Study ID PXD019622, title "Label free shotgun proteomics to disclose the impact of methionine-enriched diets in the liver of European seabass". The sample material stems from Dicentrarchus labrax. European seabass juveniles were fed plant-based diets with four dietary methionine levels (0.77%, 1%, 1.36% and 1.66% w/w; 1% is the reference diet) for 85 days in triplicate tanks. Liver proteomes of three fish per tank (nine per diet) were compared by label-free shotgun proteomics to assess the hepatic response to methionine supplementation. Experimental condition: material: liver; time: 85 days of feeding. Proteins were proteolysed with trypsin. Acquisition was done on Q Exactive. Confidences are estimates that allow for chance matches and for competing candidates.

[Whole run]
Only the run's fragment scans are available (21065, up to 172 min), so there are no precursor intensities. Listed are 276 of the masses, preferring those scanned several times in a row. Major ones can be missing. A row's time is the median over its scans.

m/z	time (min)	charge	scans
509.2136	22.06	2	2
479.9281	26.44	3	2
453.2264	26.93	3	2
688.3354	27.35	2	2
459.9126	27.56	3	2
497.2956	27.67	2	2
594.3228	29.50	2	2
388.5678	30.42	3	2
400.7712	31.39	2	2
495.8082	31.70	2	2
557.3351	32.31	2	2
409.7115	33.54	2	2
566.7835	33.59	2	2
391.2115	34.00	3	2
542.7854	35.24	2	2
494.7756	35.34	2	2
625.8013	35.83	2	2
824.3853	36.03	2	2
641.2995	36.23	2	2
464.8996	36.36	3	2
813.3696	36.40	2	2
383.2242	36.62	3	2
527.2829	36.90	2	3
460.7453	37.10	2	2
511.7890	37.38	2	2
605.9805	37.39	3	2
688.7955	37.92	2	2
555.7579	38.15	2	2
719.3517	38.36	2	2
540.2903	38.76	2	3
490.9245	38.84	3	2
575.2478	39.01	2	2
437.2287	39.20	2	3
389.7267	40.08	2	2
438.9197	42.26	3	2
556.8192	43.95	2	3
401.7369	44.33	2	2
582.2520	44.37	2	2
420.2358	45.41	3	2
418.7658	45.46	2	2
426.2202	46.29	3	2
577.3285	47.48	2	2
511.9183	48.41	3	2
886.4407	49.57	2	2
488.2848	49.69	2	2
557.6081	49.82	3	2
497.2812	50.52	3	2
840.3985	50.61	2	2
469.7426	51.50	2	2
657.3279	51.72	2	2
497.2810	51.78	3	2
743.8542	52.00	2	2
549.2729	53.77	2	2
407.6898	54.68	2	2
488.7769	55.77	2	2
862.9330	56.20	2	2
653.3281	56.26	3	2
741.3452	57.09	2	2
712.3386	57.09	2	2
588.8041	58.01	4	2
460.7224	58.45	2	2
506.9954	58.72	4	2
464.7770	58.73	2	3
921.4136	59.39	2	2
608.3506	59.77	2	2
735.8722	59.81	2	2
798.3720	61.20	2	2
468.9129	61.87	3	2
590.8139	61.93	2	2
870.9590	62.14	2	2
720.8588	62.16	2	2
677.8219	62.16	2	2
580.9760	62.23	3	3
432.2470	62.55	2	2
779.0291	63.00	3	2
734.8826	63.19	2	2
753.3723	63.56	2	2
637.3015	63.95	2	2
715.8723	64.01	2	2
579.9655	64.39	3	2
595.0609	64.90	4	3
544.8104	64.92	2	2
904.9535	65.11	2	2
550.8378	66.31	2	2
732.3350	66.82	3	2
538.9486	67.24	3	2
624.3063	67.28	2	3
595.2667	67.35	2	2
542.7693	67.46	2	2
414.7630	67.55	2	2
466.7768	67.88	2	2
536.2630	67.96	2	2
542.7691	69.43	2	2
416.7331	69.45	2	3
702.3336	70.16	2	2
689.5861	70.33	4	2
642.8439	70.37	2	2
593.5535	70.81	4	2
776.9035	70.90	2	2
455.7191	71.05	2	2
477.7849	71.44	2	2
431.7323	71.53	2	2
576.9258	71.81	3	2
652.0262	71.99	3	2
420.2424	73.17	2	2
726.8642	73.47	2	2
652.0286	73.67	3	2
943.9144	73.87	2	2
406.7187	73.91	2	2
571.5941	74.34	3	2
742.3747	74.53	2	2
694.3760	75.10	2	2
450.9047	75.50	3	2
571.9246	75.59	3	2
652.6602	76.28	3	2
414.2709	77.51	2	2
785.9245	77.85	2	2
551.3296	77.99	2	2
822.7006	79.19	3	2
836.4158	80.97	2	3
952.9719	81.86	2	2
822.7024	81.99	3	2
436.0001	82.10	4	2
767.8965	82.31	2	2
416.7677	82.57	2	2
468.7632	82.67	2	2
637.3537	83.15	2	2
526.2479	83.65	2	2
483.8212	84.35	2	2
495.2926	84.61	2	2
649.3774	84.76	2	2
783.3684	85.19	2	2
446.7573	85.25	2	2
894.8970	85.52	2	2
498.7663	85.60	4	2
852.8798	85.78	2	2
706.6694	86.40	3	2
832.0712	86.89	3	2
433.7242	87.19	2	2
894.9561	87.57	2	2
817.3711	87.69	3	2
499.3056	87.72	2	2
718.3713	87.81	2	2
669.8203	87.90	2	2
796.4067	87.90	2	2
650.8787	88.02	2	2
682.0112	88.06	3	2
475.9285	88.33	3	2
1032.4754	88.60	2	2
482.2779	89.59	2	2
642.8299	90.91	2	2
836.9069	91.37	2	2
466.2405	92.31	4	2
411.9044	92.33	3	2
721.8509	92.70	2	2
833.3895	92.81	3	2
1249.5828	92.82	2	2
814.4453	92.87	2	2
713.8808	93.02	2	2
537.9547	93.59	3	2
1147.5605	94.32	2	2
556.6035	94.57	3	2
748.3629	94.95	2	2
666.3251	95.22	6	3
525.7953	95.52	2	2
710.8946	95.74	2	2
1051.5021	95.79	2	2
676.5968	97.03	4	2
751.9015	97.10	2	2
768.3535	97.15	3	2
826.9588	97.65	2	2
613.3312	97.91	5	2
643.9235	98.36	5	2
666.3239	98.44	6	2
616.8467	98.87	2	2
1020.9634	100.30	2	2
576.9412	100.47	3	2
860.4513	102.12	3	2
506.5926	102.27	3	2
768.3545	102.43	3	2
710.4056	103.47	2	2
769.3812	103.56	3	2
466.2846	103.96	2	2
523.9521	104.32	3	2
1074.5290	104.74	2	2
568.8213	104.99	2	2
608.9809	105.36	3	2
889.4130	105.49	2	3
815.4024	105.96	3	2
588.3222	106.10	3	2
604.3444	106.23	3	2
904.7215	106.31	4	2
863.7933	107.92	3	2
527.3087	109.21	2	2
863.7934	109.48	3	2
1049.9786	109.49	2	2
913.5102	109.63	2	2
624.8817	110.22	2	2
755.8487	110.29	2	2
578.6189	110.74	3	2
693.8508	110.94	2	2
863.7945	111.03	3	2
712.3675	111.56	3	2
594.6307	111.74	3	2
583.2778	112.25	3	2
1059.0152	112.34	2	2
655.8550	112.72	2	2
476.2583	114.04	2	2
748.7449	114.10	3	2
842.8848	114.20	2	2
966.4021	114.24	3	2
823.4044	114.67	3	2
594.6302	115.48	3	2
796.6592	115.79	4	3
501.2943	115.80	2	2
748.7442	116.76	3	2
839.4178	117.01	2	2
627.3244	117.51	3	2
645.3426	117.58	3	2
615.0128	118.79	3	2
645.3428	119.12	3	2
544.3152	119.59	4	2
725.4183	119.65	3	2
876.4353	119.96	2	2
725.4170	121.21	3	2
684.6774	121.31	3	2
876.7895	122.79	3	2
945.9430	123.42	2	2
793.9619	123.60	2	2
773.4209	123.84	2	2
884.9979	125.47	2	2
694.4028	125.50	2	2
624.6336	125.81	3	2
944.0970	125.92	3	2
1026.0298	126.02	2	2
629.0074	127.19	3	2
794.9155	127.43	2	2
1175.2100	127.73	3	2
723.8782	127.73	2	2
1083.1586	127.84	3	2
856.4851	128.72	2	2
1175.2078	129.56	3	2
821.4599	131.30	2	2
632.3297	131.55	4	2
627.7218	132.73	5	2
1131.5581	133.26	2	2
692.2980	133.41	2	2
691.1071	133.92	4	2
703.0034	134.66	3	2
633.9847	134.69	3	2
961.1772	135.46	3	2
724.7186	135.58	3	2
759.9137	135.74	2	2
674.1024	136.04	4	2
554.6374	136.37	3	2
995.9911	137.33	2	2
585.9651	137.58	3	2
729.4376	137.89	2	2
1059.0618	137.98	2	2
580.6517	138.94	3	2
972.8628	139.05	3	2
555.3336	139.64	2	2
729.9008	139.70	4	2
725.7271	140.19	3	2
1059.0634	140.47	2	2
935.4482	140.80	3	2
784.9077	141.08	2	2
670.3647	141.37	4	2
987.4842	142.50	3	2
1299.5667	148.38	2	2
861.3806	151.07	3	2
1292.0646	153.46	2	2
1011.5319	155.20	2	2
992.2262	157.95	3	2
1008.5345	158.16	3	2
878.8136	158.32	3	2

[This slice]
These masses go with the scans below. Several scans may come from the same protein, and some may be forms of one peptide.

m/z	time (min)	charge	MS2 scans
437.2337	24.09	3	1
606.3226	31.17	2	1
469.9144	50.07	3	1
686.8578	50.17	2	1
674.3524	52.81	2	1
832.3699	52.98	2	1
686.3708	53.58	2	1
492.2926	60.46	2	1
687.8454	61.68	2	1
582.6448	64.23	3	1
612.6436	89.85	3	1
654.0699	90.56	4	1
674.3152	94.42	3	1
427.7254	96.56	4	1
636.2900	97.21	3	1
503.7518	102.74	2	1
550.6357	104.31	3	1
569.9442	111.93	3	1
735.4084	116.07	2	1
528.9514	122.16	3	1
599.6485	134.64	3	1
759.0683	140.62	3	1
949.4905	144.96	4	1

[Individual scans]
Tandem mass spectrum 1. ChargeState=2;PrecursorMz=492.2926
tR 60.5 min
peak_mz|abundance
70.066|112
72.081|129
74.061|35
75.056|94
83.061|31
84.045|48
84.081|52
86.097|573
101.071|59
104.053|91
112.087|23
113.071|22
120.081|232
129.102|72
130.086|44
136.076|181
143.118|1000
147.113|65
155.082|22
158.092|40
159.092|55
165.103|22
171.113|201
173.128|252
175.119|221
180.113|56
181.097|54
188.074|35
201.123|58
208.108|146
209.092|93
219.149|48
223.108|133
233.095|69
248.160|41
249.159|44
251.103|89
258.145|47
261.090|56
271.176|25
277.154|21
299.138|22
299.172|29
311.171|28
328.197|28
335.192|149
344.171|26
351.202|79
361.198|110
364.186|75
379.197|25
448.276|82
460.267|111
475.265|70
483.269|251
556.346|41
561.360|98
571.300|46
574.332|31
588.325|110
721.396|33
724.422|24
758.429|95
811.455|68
Possible sequences:
#1 KPGLQVWR - 0.99
Annotation:
immonium P: 70.066
immonium V: 72.081
immonium Q-NH3: 84.045
immonium K-NH3: 84.081
immonium L/I: 86.097
immonium Q: 101.071
immonium R-NH3: 112.087
y1-NH3: 158.092
immonium W: 159.092
y1: 175.119
internal GLQ: 299.172
y2-NH3: 344.171
y2: 361.198
y3: 460.267
y4-NH3: 571.300
y4: 588.325
y6: 758.429

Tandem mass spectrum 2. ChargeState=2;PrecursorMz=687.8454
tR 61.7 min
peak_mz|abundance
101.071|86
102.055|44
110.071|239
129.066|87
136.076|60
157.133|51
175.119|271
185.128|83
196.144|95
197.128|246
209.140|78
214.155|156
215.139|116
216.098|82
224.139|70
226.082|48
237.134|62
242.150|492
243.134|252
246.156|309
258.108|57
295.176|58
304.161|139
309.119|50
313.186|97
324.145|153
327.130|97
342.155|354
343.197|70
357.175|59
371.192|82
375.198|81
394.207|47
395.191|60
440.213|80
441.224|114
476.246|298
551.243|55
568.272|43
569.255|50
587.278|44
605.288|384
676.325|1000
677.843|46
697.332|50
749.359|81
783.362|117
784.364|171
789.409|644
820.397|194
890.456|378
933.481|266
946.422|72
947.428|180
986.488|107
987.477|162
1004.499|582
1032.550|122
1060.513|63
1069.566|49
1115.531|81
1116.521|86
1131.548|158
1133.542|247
Possible sequences:
#1 GALENTLAETEAR - 0.99
Annotation:
a2: 101.071
immonium E: 102.055
b2: 129.066
internal AL-CO: 157.133
y1: 175.119
internal AL: 185.128
internal TL-H2O: 197.128
a3: 214.155
internal TL: 215.139
internal NT: 216.098
b3-H2O: 224.139
b3: 242.150
internal LE: 243.134
y2: 246.156
a4: 343.197
internal LEN: 357.175
b4: 371.192
y3: 375.198
y4: 476.246
b6-H2O: 568.272
b6-NH3: 569.255
y5-H2O: 587.278
y5: 605.288
y6: 676.325
y7: 789.409
y8: 890.456
y9-H2O: 986.488
y9-NH3: 987.477
y9: 1004.499
y10-H2O: 1115.531
y10-NH3: 1116.521
y10: 1133.542

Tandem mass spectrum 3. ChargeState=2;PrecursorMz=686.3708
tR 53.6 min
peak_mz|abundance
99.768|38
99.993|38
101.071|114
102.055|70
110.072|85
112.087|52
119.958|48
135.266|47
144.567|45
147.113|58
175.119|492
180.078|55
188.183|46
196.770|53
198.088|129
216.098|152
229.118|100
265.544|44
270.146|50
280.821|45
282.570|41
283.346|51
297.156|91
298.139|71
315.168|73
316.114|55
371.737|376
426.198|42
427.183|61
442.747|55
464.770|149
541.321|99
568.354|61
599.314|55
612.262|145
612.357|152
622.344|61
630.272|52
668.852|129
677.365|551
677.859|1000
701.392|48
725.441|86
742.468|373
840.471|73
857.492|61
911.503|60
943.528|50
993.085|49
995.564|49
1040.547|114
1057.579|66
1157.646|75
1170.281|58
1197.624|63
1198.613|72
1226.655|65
Possible sequences:
#1 QSVEADIANLRR - 0.99
Annotation:
a1: 101.071
immonium E: 102.055
immonium R-NH3: 112.087
y1: 175.119
b2-H2O: 198.088
b2: 216.098
internal VE: 229.118
b3-H2O: 297.156
b3-NH3: 298.139
b3: 315.168
internal EAD: 316.114
y6 2+: 371.737
b4-H2O: 426.198
b4-NH3: 427.183
y8 2+: 464.770
y4-NH3: 541.321
b11 2+: 599.314
b6-H2O: 612.262
y5-NH3: 612.357
y11 2+: 622.344
b6: 630.272
precursor-H2O 2+: 677.365
precursor-NH3 2+: 677.859
y6-NH3: 725.441
y6: 742.468
y7-NH3: 840.471
y7: 857.492
y8-NH3: 911.503
y9-NH3: 1040.547
y9: 1057.579
b11: 1197.624
y11-NH3: 1226.655

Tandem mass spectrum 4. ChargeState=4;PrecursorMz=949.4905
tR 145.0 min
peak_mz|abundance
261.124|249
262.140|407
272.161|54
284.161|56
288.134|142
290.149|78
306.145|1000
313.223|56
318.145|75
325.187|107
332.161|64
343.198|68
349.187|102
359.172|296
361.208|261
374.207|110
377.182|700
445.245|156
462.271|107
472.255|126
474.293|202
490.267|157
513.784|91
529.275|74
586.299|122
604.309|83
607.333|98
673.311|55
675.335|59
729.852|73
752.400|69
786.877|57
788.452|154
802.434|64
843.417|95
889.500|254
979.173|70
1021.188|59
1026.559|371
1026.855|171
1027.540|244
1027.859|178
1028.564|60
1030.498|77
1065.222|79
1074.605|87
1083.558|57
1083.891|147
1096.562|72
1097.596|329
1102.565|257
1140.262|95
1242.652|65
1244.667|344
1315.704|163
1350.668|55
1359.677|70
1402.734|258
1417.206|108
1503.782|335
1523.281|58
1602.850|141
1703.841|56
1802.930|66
Possible sequences:
#1 SAFALGGLGSGFANNREELTSLVTSAFAHTSQVLVDK - 0.99
Annotation:
y2: 262.140
b3-H2O: 288.134
internal AFA: 290.149
b3: 306.145
y3-H2O: 343.198
a4: 349.187
b4-H2O: 359.172
y3: 361.208
b4: 377.182
a5: 462.271
b5-H2O: 472.255
y4: 474.293
b5: 490.267
y9 2+: 513.784
b6-H2O: 529.275
b7-H2O: 586.299
b7: 604.309
y14 2+: 752.400
y7: 788.452
y8: 889.500
y9: 1026.559
y29 3+: 1026.855
y31 3+: 1083.558
y31 3+ isotope: 1083.891
y10: 1097.596
y32 3+: 1102.565
y33 3+: 1140.262
y11: 1244.667
y12: 1315.704
y13: 1402.734
y14: 1503.782
y15: 1602.850

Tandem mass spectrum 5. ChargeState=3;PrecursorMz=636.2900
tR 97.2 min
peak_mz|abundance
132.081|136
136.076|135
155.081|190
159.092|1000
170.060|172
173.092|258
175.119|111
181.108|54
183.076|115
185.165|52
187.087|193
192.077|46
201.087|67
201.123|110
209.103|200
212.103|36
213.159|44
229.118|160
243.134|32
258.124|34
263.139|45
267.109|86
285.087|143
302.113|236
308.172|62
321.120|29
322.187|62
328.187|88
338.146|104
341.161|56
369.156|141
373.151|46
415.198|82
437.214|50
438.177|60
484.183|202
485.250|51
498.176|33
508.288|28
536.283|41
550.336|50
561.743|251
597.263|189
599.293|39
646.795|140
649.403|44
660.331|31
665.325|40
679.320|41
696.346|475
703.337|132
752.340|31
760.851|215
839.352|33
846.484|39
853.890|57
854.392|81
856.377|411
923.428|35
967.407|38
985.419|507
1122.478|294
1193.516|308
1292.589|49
Possible sequences:
#1 EAWDLVAHEC(cam)PNYFR - 0.99
Annotation:
immonium Y: 136.076
immonium W: 159.092
a2: 173.092
y1: 175.119
internal AH-CO: 181.108
b2-H2O: 183.076
internal LV-CO: 185.165
b2: 201.087
internal DL-CO: 201.123
internal AH: 209.103
internal PN: 212.103
internal LV: 213.159
internal DL: 229.118
internal AW: 258.124
internal HE: 267.109
internal WD: 302.113
internal VAH: 308.172
y2: 322.187
internal DLV: 328.187
internal AHE: 338.146
b3-H2O: 369.156
internal AWD: 373.151
internal WDL: 415.198
internal VAHE: 437.214
b4-H2O: 484.183
y3: 485.250
internal AHEC(cam): 498.176
y8 2+: 561.743
y9 2+: 597.263
y4: 599.293
y10 2+: 646.795
y5-NH3: 679.320
y5: 696.346
y11 2+: 703.337
y12-NH3 2+: 752.340
y12 2+: 760.851
y6-NH3: 839.352
y13 2+: 853.890
y13 2+ isotope: 854.392
y6: 856.377
y7-H2O: 967.407
y7: 985.419
y8: 1122.478
y9: 1193.516
y10: 1292.589

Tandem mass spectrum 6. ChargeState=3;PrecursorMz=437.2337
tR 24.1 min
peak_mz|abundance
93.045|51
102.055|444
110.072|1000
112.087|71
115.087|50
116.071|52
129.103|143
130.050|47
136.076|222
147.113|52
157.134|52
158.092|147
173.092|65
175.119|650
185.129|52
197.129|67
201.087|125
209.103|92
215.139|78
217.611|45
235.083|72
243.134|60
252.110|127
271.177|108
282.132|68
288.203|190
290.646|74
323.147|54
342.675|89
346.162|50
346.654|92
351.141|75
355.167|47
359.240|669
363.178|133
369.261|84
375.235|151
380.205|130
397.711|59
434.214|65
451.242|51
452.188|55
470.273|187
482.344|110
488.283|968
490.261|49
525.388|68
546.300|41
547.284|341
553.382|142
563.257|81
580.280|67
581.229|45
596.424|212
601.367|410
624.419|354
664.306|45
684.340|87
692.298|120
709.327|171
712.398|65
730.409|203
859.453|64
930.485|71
Possible sequences:
#1 KNHAEELEALR - 0.99
Annotation:
immonium E: 102.055
immonium H: 110.072
immonium R-NH3: 112.087
internal AL-CO: 157.134
y1-NH3: 158.092
internal AE-CO: 173.092
y1: 175.119
internal AL: 185.129
internal AE: 201.087
internal HA: 209.103
internal EL-CO: 215.139
b4-NH3 2+: 217.611
internal EL: 243.134
internal NH: 252.110
y2-NH3: 271.177
b5-NH3 2+: 282.132
y2: 288.203
b5 2+: 290.646
internal NHA: 323.147
b6-H2O 2+: 346.162
b6-NH3 2+: 346.654
b6 2+: 355.167
y3: 359.240
b3-NH3: 363.178
b3: 380.205
b4-NH3: 434.214
b4: 451.242
internal NHAE: 452.188
y4-H2O: 470.273
y4: 488.283
b5-NH3: 563.257
b5: 580.280
y5: 601.367
b6-NH3: 692.298
b6: 709.327
y6-H2O: 712.398
y6: 730.409
y7: 859.453
y8: 930.485

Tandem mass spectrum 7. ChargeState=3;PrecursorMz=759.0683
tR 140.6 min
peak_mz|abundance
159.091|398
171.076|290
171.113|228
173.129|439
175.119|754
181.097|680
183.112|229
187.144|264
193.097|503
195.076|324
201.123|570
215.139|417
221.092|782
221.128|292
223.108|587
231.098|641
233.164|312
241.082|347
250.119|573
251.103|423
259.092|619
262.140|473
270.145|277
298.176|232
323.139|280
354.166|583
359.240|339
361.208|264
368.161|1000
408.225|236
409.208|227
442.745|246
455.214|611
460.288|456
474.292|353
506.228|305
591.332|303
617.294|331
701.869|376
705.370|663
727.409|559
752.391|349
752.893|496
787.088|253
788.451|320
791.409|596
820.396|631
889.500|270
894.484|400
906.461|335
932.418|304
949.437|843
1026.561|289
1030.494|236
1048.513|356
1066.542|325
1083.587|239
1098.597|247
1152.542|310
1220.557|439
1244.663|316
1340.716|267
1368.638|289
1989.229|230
Relative to scan 4, the neutral mass is about 1519.75 Da lighter. Recurring here: scan 4's y2, y3, y4, y7, y8, y9, y11 and y14 2+.
Possible sequences:
#1 EELTSLVTSAFAHTSQVLVDK - 0.99
Annotation:
a2: 231.098
b2-H2O: 241.082
b2: 259.092
y2: 262.140
b3-H2O: 354.166
y3: 361.208
b4-H2O: 455.214
y4: 474.292
y13 2+: 701.869
y14 2+: 752.391
y14 2+ isotope: 752.893
y7: 788.451
y8: 889.500
y9: 1026.561
y11: 1244.663

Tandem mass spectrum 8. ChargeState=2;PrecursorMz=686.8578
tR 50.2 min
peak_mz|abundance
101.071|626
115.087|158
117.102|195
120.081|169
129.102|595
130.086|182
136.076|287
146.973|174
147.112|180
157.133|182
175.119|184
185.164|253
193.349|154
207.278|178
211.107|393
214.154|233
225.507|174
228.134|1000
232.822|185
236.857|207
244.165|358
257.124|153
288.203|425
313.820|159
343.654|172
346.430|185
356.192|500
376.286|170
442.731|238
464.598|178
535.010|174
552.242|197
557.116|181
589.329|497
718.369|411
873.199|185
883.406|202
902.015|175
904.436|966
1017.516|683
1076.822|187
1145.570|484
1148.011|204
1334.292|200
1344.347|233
Possible sequences:
#1 VQQLGEEATELR - 0.99
Annotation:
immonium Q: 101.071
y1: 175.119
b2-NH3: 211.107
b2: 228.134
internal QQ: 257.124
y2: 288.203
b3: 356.192
y5: 589.329
y6: 718.369
y8: 904.436
y9: 1017.516
y10: 1145.570

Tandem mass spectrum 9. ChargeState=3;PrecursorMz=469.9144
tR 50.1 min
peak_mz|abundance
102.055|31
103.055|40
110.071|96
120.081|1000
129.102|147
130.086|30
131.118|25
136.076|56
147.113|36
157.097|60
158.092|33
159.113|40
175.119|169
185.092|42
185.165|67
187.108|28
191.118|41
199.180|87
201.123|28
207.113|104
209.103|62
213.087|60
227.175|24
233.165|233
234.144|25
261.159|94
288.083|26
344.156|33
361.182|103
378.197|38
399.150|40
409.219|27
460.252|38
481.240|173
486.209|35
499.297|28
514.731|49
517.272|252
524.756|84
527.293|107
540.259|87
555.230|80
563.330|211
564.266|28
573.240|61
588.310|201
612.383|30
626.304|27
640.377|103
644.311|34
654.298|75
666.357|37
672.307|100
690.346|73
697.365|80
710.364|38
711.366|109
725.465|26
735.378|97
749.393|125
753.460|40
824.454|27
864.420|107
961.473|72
Possible sequences:
#1 FLVSPDGEPYKR - 0.99
Annotation:
immonium E: 102.055
immonium F: 120.081
immonium Y: 136.076
internal SP-CO: 157.097
y1-NH3: 158.092
internal VS-CO: 159.113
y1: 175.119
internal SP: 185.092
internal VS: 187.108
internal PD: 213.087
a2: 233.165
b2: 261.159
internal PDGE: 399.150
y8 2+: 481.240
y9 2+: 524.756
y4: 563.330
y6: 749.393
y7: 864.420
y8: 961.473

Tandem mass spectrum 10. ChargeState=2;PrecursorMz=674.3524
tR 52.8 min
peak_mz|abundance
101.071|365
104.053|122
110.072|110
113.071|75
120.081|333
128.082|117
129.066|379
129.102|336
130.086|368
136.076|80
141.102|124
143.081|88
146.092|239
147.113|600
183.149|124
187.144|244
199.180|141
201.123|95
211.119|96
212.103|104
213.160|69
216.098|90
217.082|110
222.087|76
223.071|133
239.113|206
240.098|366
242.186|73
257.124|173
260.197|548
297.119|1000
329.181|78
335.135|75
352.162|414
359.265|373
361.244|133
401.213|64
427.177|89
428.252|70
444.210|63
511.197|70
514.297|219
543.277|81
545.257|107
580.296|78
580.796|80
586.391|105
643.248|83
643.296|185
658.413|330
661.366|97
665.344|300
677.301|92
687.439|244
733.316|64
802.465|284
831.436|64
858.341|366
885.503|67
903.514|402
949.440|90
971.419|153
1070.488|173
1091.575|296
Possible sequences:
#1 QQGMTDTNIVIK - 0.99
Annotation:
a1: 101.071
immonium M: 104.053
y1-H2O: 129.102
y1-NH3: 130.086
y1: 147.113
internal IV: 213.160
internal TN: 216.098
internal TD: 217.082
b2-H2O: 239.113
b2-NH3: 240.098
y2-H2O: 242.186
b2: 257.124
y2: 260.197
b3-NH3: 297.119
internal TNI: 329.181
y3: 359.265
b4-H2O: 427.177
internal TNIV: 428.252
internal DTNI: 444.210
y5: 586.391
b6-H2O: 643.248
precursor-H2O 2+: 665.344
y6: 687.439
y7: 802.465
b8-H2O: 858.341
y8-H2O: 885.503
y8: 903.514
b9-H2O: 971.419
b10-H2O: 1070.488
y10: 1091.575

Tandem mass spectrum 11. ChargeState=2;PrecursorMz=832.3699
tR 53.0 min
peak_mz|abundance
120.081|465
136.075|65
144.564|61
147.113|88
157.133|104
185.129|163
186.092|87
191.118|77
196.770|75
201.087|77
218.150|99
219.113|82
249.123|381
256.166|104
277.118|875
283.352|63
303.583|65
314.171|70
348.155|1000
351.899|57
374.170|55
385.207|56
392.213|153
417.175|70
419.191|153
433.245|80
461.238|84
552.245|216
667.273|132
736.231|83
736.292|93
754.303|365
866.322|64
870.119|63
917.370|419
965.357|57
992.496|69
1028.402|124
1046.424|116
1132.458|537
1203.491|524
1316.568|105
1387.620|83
Possible sequences:
#1 FEALASQYSDC(cam)SSAK - 0.99
Annotation:
immonium F: 120.081
immonium Y: 136.075
y1: 147.113
internal AL-CO: 157.133
internal AL: 185.129
internal EA: 201.087
y2: 218.150
a2: 249.123
internal ALA: 256.166
b2: 277.118
internal EAL: 314.171
b3: 348.155
internal EALA: 385.207
y4: 392.213
a4: 433.245
b4: 461.238
y5: 552.245
y6: 667.273
y7-H2O: 736.292
y7: 754.303
y8: 917.370
y9-NH3: 1028.402
y10: 1132.458
y11: 1203.491
y12: 1316.568
y13: 1387.620

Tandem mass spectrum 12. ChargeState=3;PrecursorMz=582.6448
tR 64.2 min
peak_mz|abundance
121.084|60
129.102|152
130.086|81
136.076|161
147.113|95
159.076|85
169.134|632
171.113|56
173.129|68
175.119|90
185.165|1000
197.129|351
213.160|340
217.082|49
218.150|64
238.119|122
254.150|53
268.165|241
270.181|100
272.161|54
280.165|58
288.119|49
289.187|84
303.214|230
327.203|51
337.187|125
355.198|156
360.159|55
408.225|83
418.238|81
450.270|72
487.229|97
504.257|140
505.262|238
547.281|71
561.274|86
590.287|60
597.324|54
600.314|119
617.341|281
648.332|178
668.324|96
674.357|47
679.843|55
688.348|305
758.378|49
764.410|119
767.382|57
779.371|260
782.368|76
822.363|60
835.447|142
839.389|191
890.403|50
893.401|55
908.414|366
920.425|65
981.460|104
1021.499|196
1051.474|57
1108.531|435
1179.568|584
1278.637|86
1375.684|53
Possible sequences:
#1 VLGTPVASIEMTEDRK - 0.90
Annotation:
y1-H2O: 129.102
y1-NH3: 130.086
y1: 147.113
internal GT: 159.076
internal PV-CO: 169.134
internal LG: 171.113
a2: 185.165
internal PV: 197.129
b2: 213.160
internal LGT-H2O: 254.150
internal PVA: 268.165
b3: 270.181
internal LGT: 272.161
y2: 303.214
internal GTPV: 355.198
y3: 418.238
b5-H2O: 450.270
y4: 547.281
y10 2+: 590.287
internal PVASIE: 597.324
y5: 648.332
y12 2+: 688.348
y14-H2O 2+: 758.378
y14 2+: 767.382
y6: 779.371
y7-H2O: 890.403
y7: 908.414
y8: 1021.499
y9: 1108.531
y10: 1179.568
y11: 1278.637
y12: 1375.684
Another precursor seems to contribute: KFNNLFAAGNYSEAAK, 3+, precursor 582.29. Ions: y2 218.150, y3 289.187, b4 504.257, y5 505.262, b5 617.341, y6 668.324, b6 764.410, y7 782.368, b7 835.447, y8 839.389, y10 981.460

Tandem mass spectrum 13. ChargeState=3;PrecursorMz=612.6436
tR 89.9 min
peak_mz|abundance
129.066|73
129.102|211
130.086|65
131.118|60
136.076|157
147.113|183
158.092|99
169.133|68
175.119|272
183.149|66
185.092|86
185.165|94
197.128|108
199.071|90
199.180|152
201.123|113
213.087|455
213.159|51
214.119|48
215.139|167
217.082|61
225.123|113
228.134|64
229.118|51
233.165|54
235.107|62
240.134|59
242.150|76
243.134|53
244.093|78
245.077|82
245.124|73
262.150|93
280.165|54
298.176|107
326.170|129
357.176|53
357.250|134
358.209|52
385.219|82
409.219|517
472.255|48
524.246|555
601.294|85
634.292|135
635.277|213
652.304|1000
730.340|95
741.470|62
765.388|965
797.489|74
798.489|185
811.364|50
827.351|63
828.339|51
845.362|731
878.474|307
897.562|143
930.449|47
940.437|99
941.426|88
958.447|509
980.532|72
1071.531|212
Possible sequences:
#1 KQQSEEDLLLQDFSR - 0.99
Annotation:
y1-NH3: 158.092
y1: 175.119
internal SE-H2O: 199.071
internal DL-CO: 201.123
internal SE: 217.082
internal DL: 229.118
internal FS: 235.107
b2-NH3: 240.134
internal LQ: 242.150
internal QD: 244.093
internal ED: 245.077
y2-NH3: 245.124
y2: 262.150
internal LQD: 357.176
b3: 385.219
y3: 409.219
b4: 472.255
y4: 524.246
b5: 601.294
y5-H2O: 634.292
y5-NH3: 635.277
y5: 652.304
b6: 730.340
y6: 765.388
b7-H2O: 827.351
b7-NH3: 828.339
b7: 845.362
y7: 878.474
a8: 930.449
b8-H2O: 940.437
b8-NH3: 941.426
b8: 958.447
b9: 1071.531

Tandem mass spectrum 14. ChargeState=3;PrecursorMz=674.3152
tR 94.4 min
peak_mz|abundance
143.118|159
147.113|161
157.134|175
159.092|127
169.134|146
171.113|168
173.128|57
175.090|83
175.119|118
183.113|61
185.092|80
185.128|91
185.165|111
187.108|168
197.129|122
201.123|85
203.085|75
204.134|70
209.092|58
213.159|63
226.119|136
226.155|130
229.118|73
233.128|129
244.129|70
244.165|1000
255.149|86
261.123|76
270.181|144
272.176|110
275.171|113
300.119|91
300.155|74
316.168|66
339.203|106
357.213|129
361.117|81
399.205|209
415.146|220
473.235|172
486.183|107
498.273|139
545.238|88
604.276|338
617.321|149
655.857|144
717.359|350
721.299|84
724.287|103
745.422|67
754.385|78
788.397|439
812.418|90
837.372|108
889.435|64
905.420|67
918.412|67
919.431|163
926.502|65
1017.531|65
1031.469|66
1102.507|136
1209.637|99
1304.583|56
Possible sequences:
#1 DKLPYPSDDAMALMNDPK - 0.99
Annotation:
y1: 147.113
internal AL-CO: 157.134
internal AM-CO: 175.090
internal PS: 185.092
internal AL: 185.128
internal AM: 203.085
b2-H2O: 226.119
y2-H2O: 226.155
internal PY-CO: 233.128
b2: 244.129
y2: 244.165
internal PY: 261.123
internal PSD: 300.119
internal MAL: 316.168
b3-H2O: 339.203
b3: 357.213
internal MND: 361.117
internal PSDD: 415.146
y4: 473.235
internal PSDDA: 486.183
y5: 604.276
y6: 717.359
y7: 788.397
y8: 919.431
b9: 1031.469
b10: 1102.507
b12: 1304.583

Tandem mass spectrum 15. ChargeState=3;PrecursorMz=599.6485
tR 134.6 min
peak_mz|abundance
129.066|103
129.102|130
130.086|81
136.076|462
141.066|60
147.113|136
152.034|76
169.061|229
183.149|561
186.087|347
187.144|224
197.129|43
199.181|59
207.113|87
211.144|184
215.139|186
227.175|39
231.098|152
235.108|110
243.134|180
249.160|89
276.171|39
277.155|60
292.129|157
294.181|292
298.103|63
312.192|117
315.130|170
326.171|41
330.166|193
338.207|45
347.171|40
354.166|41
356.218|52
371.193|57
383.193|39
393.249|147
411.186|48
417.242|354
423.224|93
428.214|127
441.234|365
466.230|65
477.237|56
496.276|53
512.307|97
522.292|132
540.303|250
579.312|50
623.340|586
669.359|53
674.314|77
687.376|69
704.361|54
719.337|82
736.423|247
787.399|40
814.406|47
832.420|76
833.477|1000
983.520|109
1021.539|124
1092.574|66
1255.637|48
Possible sequences: unidentified

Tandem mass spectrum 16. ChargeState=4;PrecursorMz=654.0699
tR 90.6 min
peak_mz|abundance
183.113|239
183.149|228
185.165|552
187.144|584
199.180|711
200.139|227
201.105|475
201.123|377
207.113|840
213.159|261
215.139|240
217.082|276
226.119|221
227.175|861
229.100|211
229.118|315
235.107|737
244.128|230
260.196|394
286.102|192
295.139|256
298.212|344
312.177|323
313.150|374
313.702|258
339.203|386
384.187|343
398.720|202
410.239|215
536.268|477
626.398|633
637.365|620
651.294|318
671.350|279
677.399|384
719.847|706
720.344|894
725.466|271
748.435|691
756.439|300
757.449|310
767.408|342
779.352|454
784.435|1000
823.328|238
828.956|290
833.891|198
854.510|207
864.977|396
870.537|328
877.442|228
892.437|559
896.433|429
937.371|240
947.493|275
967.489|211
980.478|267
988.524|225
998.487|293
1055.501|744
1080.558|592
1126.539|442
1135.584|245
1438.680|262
Possible sequences:
#1 LPLQANFYPMPSQAYIQDSHHR - 0.98
Annotation:
a2: 183.149
internal PSQ-H2O: 295.139
y2: 312.177
internal PSQ: 313.150
internal PLQ: 339.203
internal PSQA: 384.187
internal PLQA: 410.239
y4: 536.268
b6: 637.365
y5: 651.294
internal PLQANF: 671.350
y12 2+: 719.847
y12 2+ isotope: 720.344
a7: 756.439
b7-NH3: 767.408
y6: 779.352
b7: 784.435
y14 2+: 833.891
y7: 892.437
b8: 947.493
y8: 1055.501
y9: 1126.539
y12: 1438.680

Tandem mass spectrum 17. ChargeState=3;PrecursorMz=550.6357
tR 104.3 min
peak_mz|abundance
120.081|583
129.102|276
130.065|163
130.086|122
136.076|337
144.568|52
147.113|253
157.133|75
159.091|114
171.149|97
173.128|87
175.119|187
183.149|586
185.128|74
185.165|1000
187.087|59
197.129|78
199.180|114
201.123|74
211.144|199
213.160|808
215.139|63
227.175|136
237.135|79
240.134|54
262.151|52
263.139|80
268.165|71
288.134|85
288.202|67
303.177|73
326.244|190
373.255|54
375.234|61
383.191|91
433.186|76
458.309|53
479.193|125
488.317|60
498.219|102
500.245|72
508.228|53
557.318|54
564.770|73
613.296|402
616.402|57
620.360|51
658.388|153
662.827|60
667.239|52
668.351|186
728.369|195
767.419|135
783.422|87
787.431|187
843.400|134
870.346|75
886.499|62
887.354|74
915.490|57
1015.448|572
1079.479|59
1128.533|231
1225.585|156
Possible sequences:
#1 VLLVPLGDDFRYDK - 0.99
Annotation:
immonium F: 120.081
y1-H2O: 129.102
y1-NH3: 130.086
immonium Y: 136.076
y1: 147.113
internal PL-CO: 183.149
a2: 185.165
internal VP: 197.129
internal LL-CO: 199.180
internal PL: 211.144
b2: 213.160
internal LL: 227.175
internal PLG: 268.165
b3: 326.244
internal PLGD: 383.191
internal PLGDD: 498.219
y8 2+: 508.228
y9 2+: 564.770
y10 2+: 613.296
y11 2+: 662.827
y5: 728.369
y6: 843.400
y8: 1015.448
y9: 1128.533
y10: 1225.585

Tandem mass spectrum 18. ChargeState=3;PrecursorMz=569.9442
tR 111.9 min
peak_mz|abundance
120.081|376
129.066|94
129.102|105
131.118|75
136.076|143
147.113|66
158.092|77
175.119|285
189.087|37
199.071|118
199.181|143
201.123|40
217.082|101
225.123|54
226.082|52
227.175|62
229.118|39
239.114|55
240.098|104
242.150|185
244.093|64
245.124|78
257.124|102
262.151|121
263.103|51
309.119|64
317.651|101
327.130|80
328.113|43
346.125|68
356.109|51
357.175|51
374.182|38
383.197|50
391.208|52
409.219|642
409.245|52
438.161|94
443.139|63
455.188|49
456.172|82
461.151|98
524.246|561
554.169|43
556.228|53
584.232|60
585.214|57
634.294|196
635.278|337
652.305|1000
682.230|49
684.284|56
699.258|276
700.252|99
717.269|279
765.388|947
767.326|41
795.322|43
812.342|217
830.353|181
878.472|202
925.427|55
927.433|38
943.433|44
Against scan 13, this peptide measures about 128.10 Da lighter. Recurring here: scan 13's y1, y2, y3, y4, y5, y6 and y7. Moved by the same mass: that scan's b3 to 257.124 (b2 here), b7 to 717.269 (b6 here), b8 to 830.353 (b7 here), b9 to 943.433 (b8 here).
Possible sequences:
#1 QQSEEDLLLQDFSR - 0.99
Annotation:
immonium F: 120.081
y1-NH3: 158.092
y1: 175.119
internal SE-CO: 189.087
internal SE-H2O: 199.071
internal LL-CO: 199.181
internal DL-CO: 201.123
internal SE: 217.082
internal LL: 227.175
internal DL: 229.118
b2-H2O: 239.114
b2-NH3: 240.098
internal LQ: 242.150
internal QD: 244.093
y2-NH3: 245.124
b2: 257.124
y2: 262.151
internal DF: 263.103
y5-H2O 2+: 317.651
b3-NH3: 327.130
internal SEE-H2O: 328.113
internal SEE: 346.125
internal LQD: 357.175
y6 2+: 383.197
y3-H2O: 391.208
y3: 409.219
b4-H2O: 455.188
b4-NH3: 456.172
internal SEED: 461.151
y4: 524.246
b5-H2O: 584.232
b5-NH3: 585.214
y5-H2O: 634.294
y5-NH3: 635.278
y5: 652.305
b6-H2O: 699.258
b6: 717.269
y6: 765.388
b7-H2O: 812.342
b7: 830.353
y7: 878.472
b8-H2O: 925.427
b8: 943.433

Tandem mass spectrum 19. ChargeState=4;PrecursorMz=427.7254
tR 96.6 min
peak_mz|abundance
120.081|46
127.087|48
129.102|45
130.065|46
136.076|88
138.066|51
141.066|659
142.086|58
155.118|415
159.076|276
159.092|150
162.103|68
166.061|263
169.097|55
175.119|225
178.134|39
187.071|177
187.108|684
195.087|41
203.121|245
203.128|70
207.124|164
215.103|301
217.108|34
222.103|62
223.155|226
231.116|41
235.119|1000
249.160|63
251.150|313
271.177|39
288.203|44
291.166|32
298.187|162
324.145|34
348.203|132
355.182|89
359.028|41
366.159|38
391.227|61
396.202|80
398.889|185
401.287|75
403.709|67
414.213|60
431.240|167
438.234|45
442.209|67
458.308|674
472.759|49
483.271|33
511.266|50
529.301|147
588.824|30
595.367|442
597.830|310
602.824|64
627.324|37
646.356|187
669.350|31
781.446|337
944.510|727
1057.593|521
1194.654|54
Possible sequences: not identified

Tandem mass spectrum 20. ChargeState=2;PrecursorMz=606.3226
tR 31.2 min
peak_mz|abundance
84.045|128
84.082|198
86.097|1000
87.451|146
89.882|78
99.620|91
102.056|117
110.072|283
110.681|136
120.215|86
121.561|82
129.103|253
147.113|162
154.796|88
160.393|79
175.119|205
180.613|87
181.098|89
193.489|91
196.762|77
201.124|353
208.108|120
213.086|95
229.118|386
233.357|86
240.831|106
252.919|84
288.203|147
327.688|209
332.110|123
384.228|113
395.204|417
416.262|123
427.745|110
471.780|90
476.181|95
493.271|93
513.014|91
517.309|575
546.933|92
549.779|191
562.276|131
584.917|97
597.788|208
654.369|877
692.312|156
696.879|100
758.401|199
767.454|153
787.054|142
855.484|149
Possible sequences:
#1 IDESIHTQLR - 0.99
Annotation:
immonium E-H2O: 84.045
immonium L/I: 86.097
immonium E: 102.056
immonium H: 110.072
y1: 175.119
a2: 201.124
b2: 229.118
y2: 288.203
y5 2+: 327.688
internal DES: 332.110
y6 2+: 384.228
y3: 416.262
y7 2+: 427.745
y4: 517.309
y9 2+: 549.779
y5: 654.369
y6: 767.454

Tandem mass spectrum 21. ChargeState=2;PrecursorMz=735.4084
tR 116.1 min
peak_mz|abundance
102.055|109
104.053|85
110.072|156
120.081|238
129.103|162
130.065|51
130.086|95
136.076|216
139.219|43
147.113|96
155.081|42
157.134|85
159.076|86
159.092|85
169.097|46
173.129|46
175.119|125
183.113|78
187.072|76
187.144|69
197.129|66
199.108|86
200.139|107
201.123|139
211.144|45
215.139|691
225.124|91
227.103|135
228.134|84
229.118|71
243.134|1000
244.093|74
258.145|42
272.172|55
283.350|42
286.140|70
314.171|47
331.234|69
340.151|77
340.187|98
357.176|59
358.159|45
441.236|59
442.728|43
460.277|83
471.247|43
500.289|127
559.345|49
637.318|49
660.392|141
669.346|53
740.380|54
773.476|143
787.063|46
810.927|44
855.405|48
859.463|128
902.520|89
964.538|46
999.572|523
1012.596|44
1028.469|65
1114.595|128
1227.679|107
Possible sequences:
#1 IEIDPELTVEALK - 0.99
Annotation:
immonium E: 102.055
y1-H2O: 129.103
y1-NH3: 130.086
y1: 147.113
internal TV-CO: 173.129
internal TV-H2O: 183.113
internal PE-CO: 199.108
internal TV: 201.123
a2: 215.139
b2-H2O: 225.124
internal PE: 227.103
internal ID: 229.118
b2: 243.134
internal EAL: 314.171
y3: 331.234
internal EID-H2O: 340.151
internal PEL: 340.187
internal EID: 358.159
internal PELT: 441.236
y4: 460.277
b4: 471.247
y9 2+: 500.289
y5: 559.345
y6: 660.392
internal PELTVE: 669.346
y7: 773.476
y8: 902.520
y9: 999.572
y10: 1114.595
y11: 1227.679

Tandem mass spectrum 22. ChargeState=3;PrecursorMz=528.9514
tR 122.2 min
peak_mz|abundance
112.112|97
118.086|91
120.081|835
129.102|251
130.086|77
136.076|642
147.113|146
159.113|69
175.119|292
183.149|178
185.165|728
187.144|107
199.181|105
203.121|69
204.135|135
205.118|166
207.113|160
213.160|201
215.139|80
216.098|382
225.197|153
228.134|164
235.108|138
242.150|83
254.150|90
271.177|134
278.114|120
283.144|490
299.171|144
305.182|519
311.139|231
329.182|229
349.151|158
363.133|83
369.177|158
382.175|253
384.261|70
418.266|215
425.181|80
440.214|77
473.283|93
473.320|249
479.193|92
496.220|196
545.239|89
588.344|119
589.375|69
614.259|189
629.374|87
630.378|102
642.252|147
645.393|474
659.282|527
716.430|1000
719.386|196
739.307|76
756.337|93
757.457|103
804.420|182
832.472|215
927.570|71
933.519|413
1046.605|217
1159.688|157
Possible sequences:
#1 FYAYNPLAGGLLTGK - 0.99
Annotation:
immonium F: 120.081
y1-H2O: 129.102
y1-NH3: 130.086
immonium Y: 136.076
y1: 147.113
internal LT-CO: 187.144
y2: 204.135
internal YA-CO: 207.113
internal LT: 215.139
internal GGL: 228.134
internal YA: 235.108
internal LAG: 242.150
internal YN: 278.114
a2: 283.144
internal LAGG: 299.171
y3: 305.182
b2: 311.139
internal AYN: 349.151
b3: 382.175
y4: 418.266
b4: 545.239
b5-NH3: 642.252
y7: 645.393
b5: 659.282
y8: 716.430
y14 2+: 719.386
b6-NH3: 739.307
b6: 756.337

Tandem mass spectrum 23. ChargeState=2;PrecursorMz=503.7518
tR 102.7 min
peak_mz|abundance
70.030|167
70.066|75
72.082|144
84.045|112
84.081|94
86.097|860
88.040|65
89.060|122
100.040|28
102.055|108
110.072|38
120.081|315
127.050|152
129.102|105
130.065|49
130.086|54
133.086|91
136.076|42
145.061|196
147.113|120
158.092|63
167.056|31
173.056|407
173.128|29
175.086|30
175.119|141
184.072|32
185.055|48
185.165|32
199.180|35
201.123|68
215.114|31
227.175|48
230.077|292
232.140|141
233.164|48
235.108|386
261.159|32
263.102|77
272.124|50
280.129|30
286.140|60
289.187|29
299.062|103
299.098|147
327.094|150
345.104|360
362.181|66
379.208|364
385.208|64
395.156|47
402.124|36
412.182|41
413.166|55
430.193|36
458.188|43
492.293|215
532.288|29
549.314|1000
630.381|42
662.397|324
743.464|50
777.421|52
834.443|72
Possible sequences:
#1 N(deam)GGDLGLFGR - 0.99
Annotation:
immonium L/I: 86.097
a1: 88.040
immonium F: 120.081
a2: 145.061
y1-NH3: 158.092
b2: 173.056
y1: 175.119
y2-NH3: 215.114
b3: 230.077
y2: 232.140
internal LF-CO: 233.164
internal LF: 261.159
internal GDL: 286.140
b4-H2O: 327.094
b4: 345.104
y3-NH3: 362.181
y3: 379.208
a5: 430.193
b5: 458.188
y4: 492.293
y5-NH3: 532.288
y5: 549.314
y6: 662.397
y7: 777.421
y8: 834.443

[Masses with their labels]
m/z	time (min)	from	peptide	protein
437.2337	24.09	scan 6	KNHAEELEALR	krt94 (or a close relative)
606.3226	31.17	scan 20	IDESIHTQLR	EIF3L
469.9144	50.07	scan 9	FLVSPDGEPYKR	GPX
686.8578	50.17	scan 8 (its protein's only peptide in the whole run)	VQQLGEEATELR	fyco1a (rests on one peptide)
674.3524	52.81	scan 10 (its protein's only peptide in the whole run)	QQGMTDTNIVIK	Protein AMBP (A0A8P4GKL5) (rests on one peptide)
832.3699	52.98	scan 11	FEALASQYSDC(cam)SSAK	pin1
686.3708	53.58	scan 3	QSVEADIANLRR	krt94 (or a close relative)
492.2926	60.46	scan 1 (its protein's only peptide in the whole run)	KPGLQVWR	Scinderin like a (A0A8C4DSX4) (rests on one peptide)
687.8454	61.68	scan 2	GALENTLAETEAR	krt94 (or a close relative)
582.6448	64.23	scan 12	VLGTPVASIEMTEDRK	cad
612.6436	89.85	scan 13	KQQSEEDLLLQDFSR	ssr3
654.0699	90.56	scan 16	LPLQANFYPMPSQAYIQDSHHR	man2a2
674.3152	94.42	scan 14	DKLPYPSDDAMALMNDPK	GPX
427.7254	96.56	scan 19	unknown	-
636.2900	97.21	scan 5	EAWDLVAHEC(cam)PNYFR	akr7a3
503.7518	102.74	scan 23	N(deam)GGDLGLFGR	pin1
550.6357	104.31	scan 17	VLLVPLGDDFRYDK	man2a2
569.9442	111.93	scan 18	QQSEEDLLLQDFSR	ssr3
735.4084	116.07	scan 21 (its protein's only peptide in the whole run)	IEIDPELTVEALK	rad23ab (rests on one peptide)
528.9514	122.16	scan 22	FYAYNPLAGGLLTGK	akr7a3
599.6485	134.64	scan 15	unknown	-
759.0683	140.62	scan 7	EELTSLVTSAFAHTSQVLVDK	cad
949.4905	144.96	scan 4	SAFALGGLGSGFANNREELTSLVTSAFAHTSQVLVDK	cad

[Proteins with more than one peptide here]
- Scans 2, 3 and 6: 3 peptides of Keratin 93 (krt94, A0A8C4ILG3). These scans cover residues 177-188, 216-226 and 318-330 of its 410 residues.
- Scans 4, 7 and 12: 3 peptides of Multifunctional protein CAD (cad, A0A8C4HKD8). These scans cover residues 508-523 and 563-599 of its 2240 residues.
- Scans 5 and 22: 2 peptides of Aldo-keto reductase family 7, member A3 (aflatoxin aldehyde reductase) (akr7a3, A0A8P4GHN6). These scans cover residues 221-235 and 344-358 of its 358 residues.
- Scans 9 and 14: 2 peptides of Glutathione peroxidase (GPX, E6ZG62). These scans cover residues 73-90 and 109-120 of its 142 residues.
- Scans 11 and 23: 2 peptides of Peptidyl-prolyl cis-trans isomerase (pin1, A0A8C4HFF3). These scans cover residues 96-120 of its 156 residues.
- Scans 13 and 18: 2 peptides of Translocon-associated protein subunit gamma (ssr3, A0A8P4KH54). These scans cover residues 8-22 of its 185 residues.
- Scans 16 and 17: 2 peptides of Alpha-mannosidase (man2a2, A0A8C4GPR9). These scans cover residues 418-431 and 919-940 of its 1153 residues.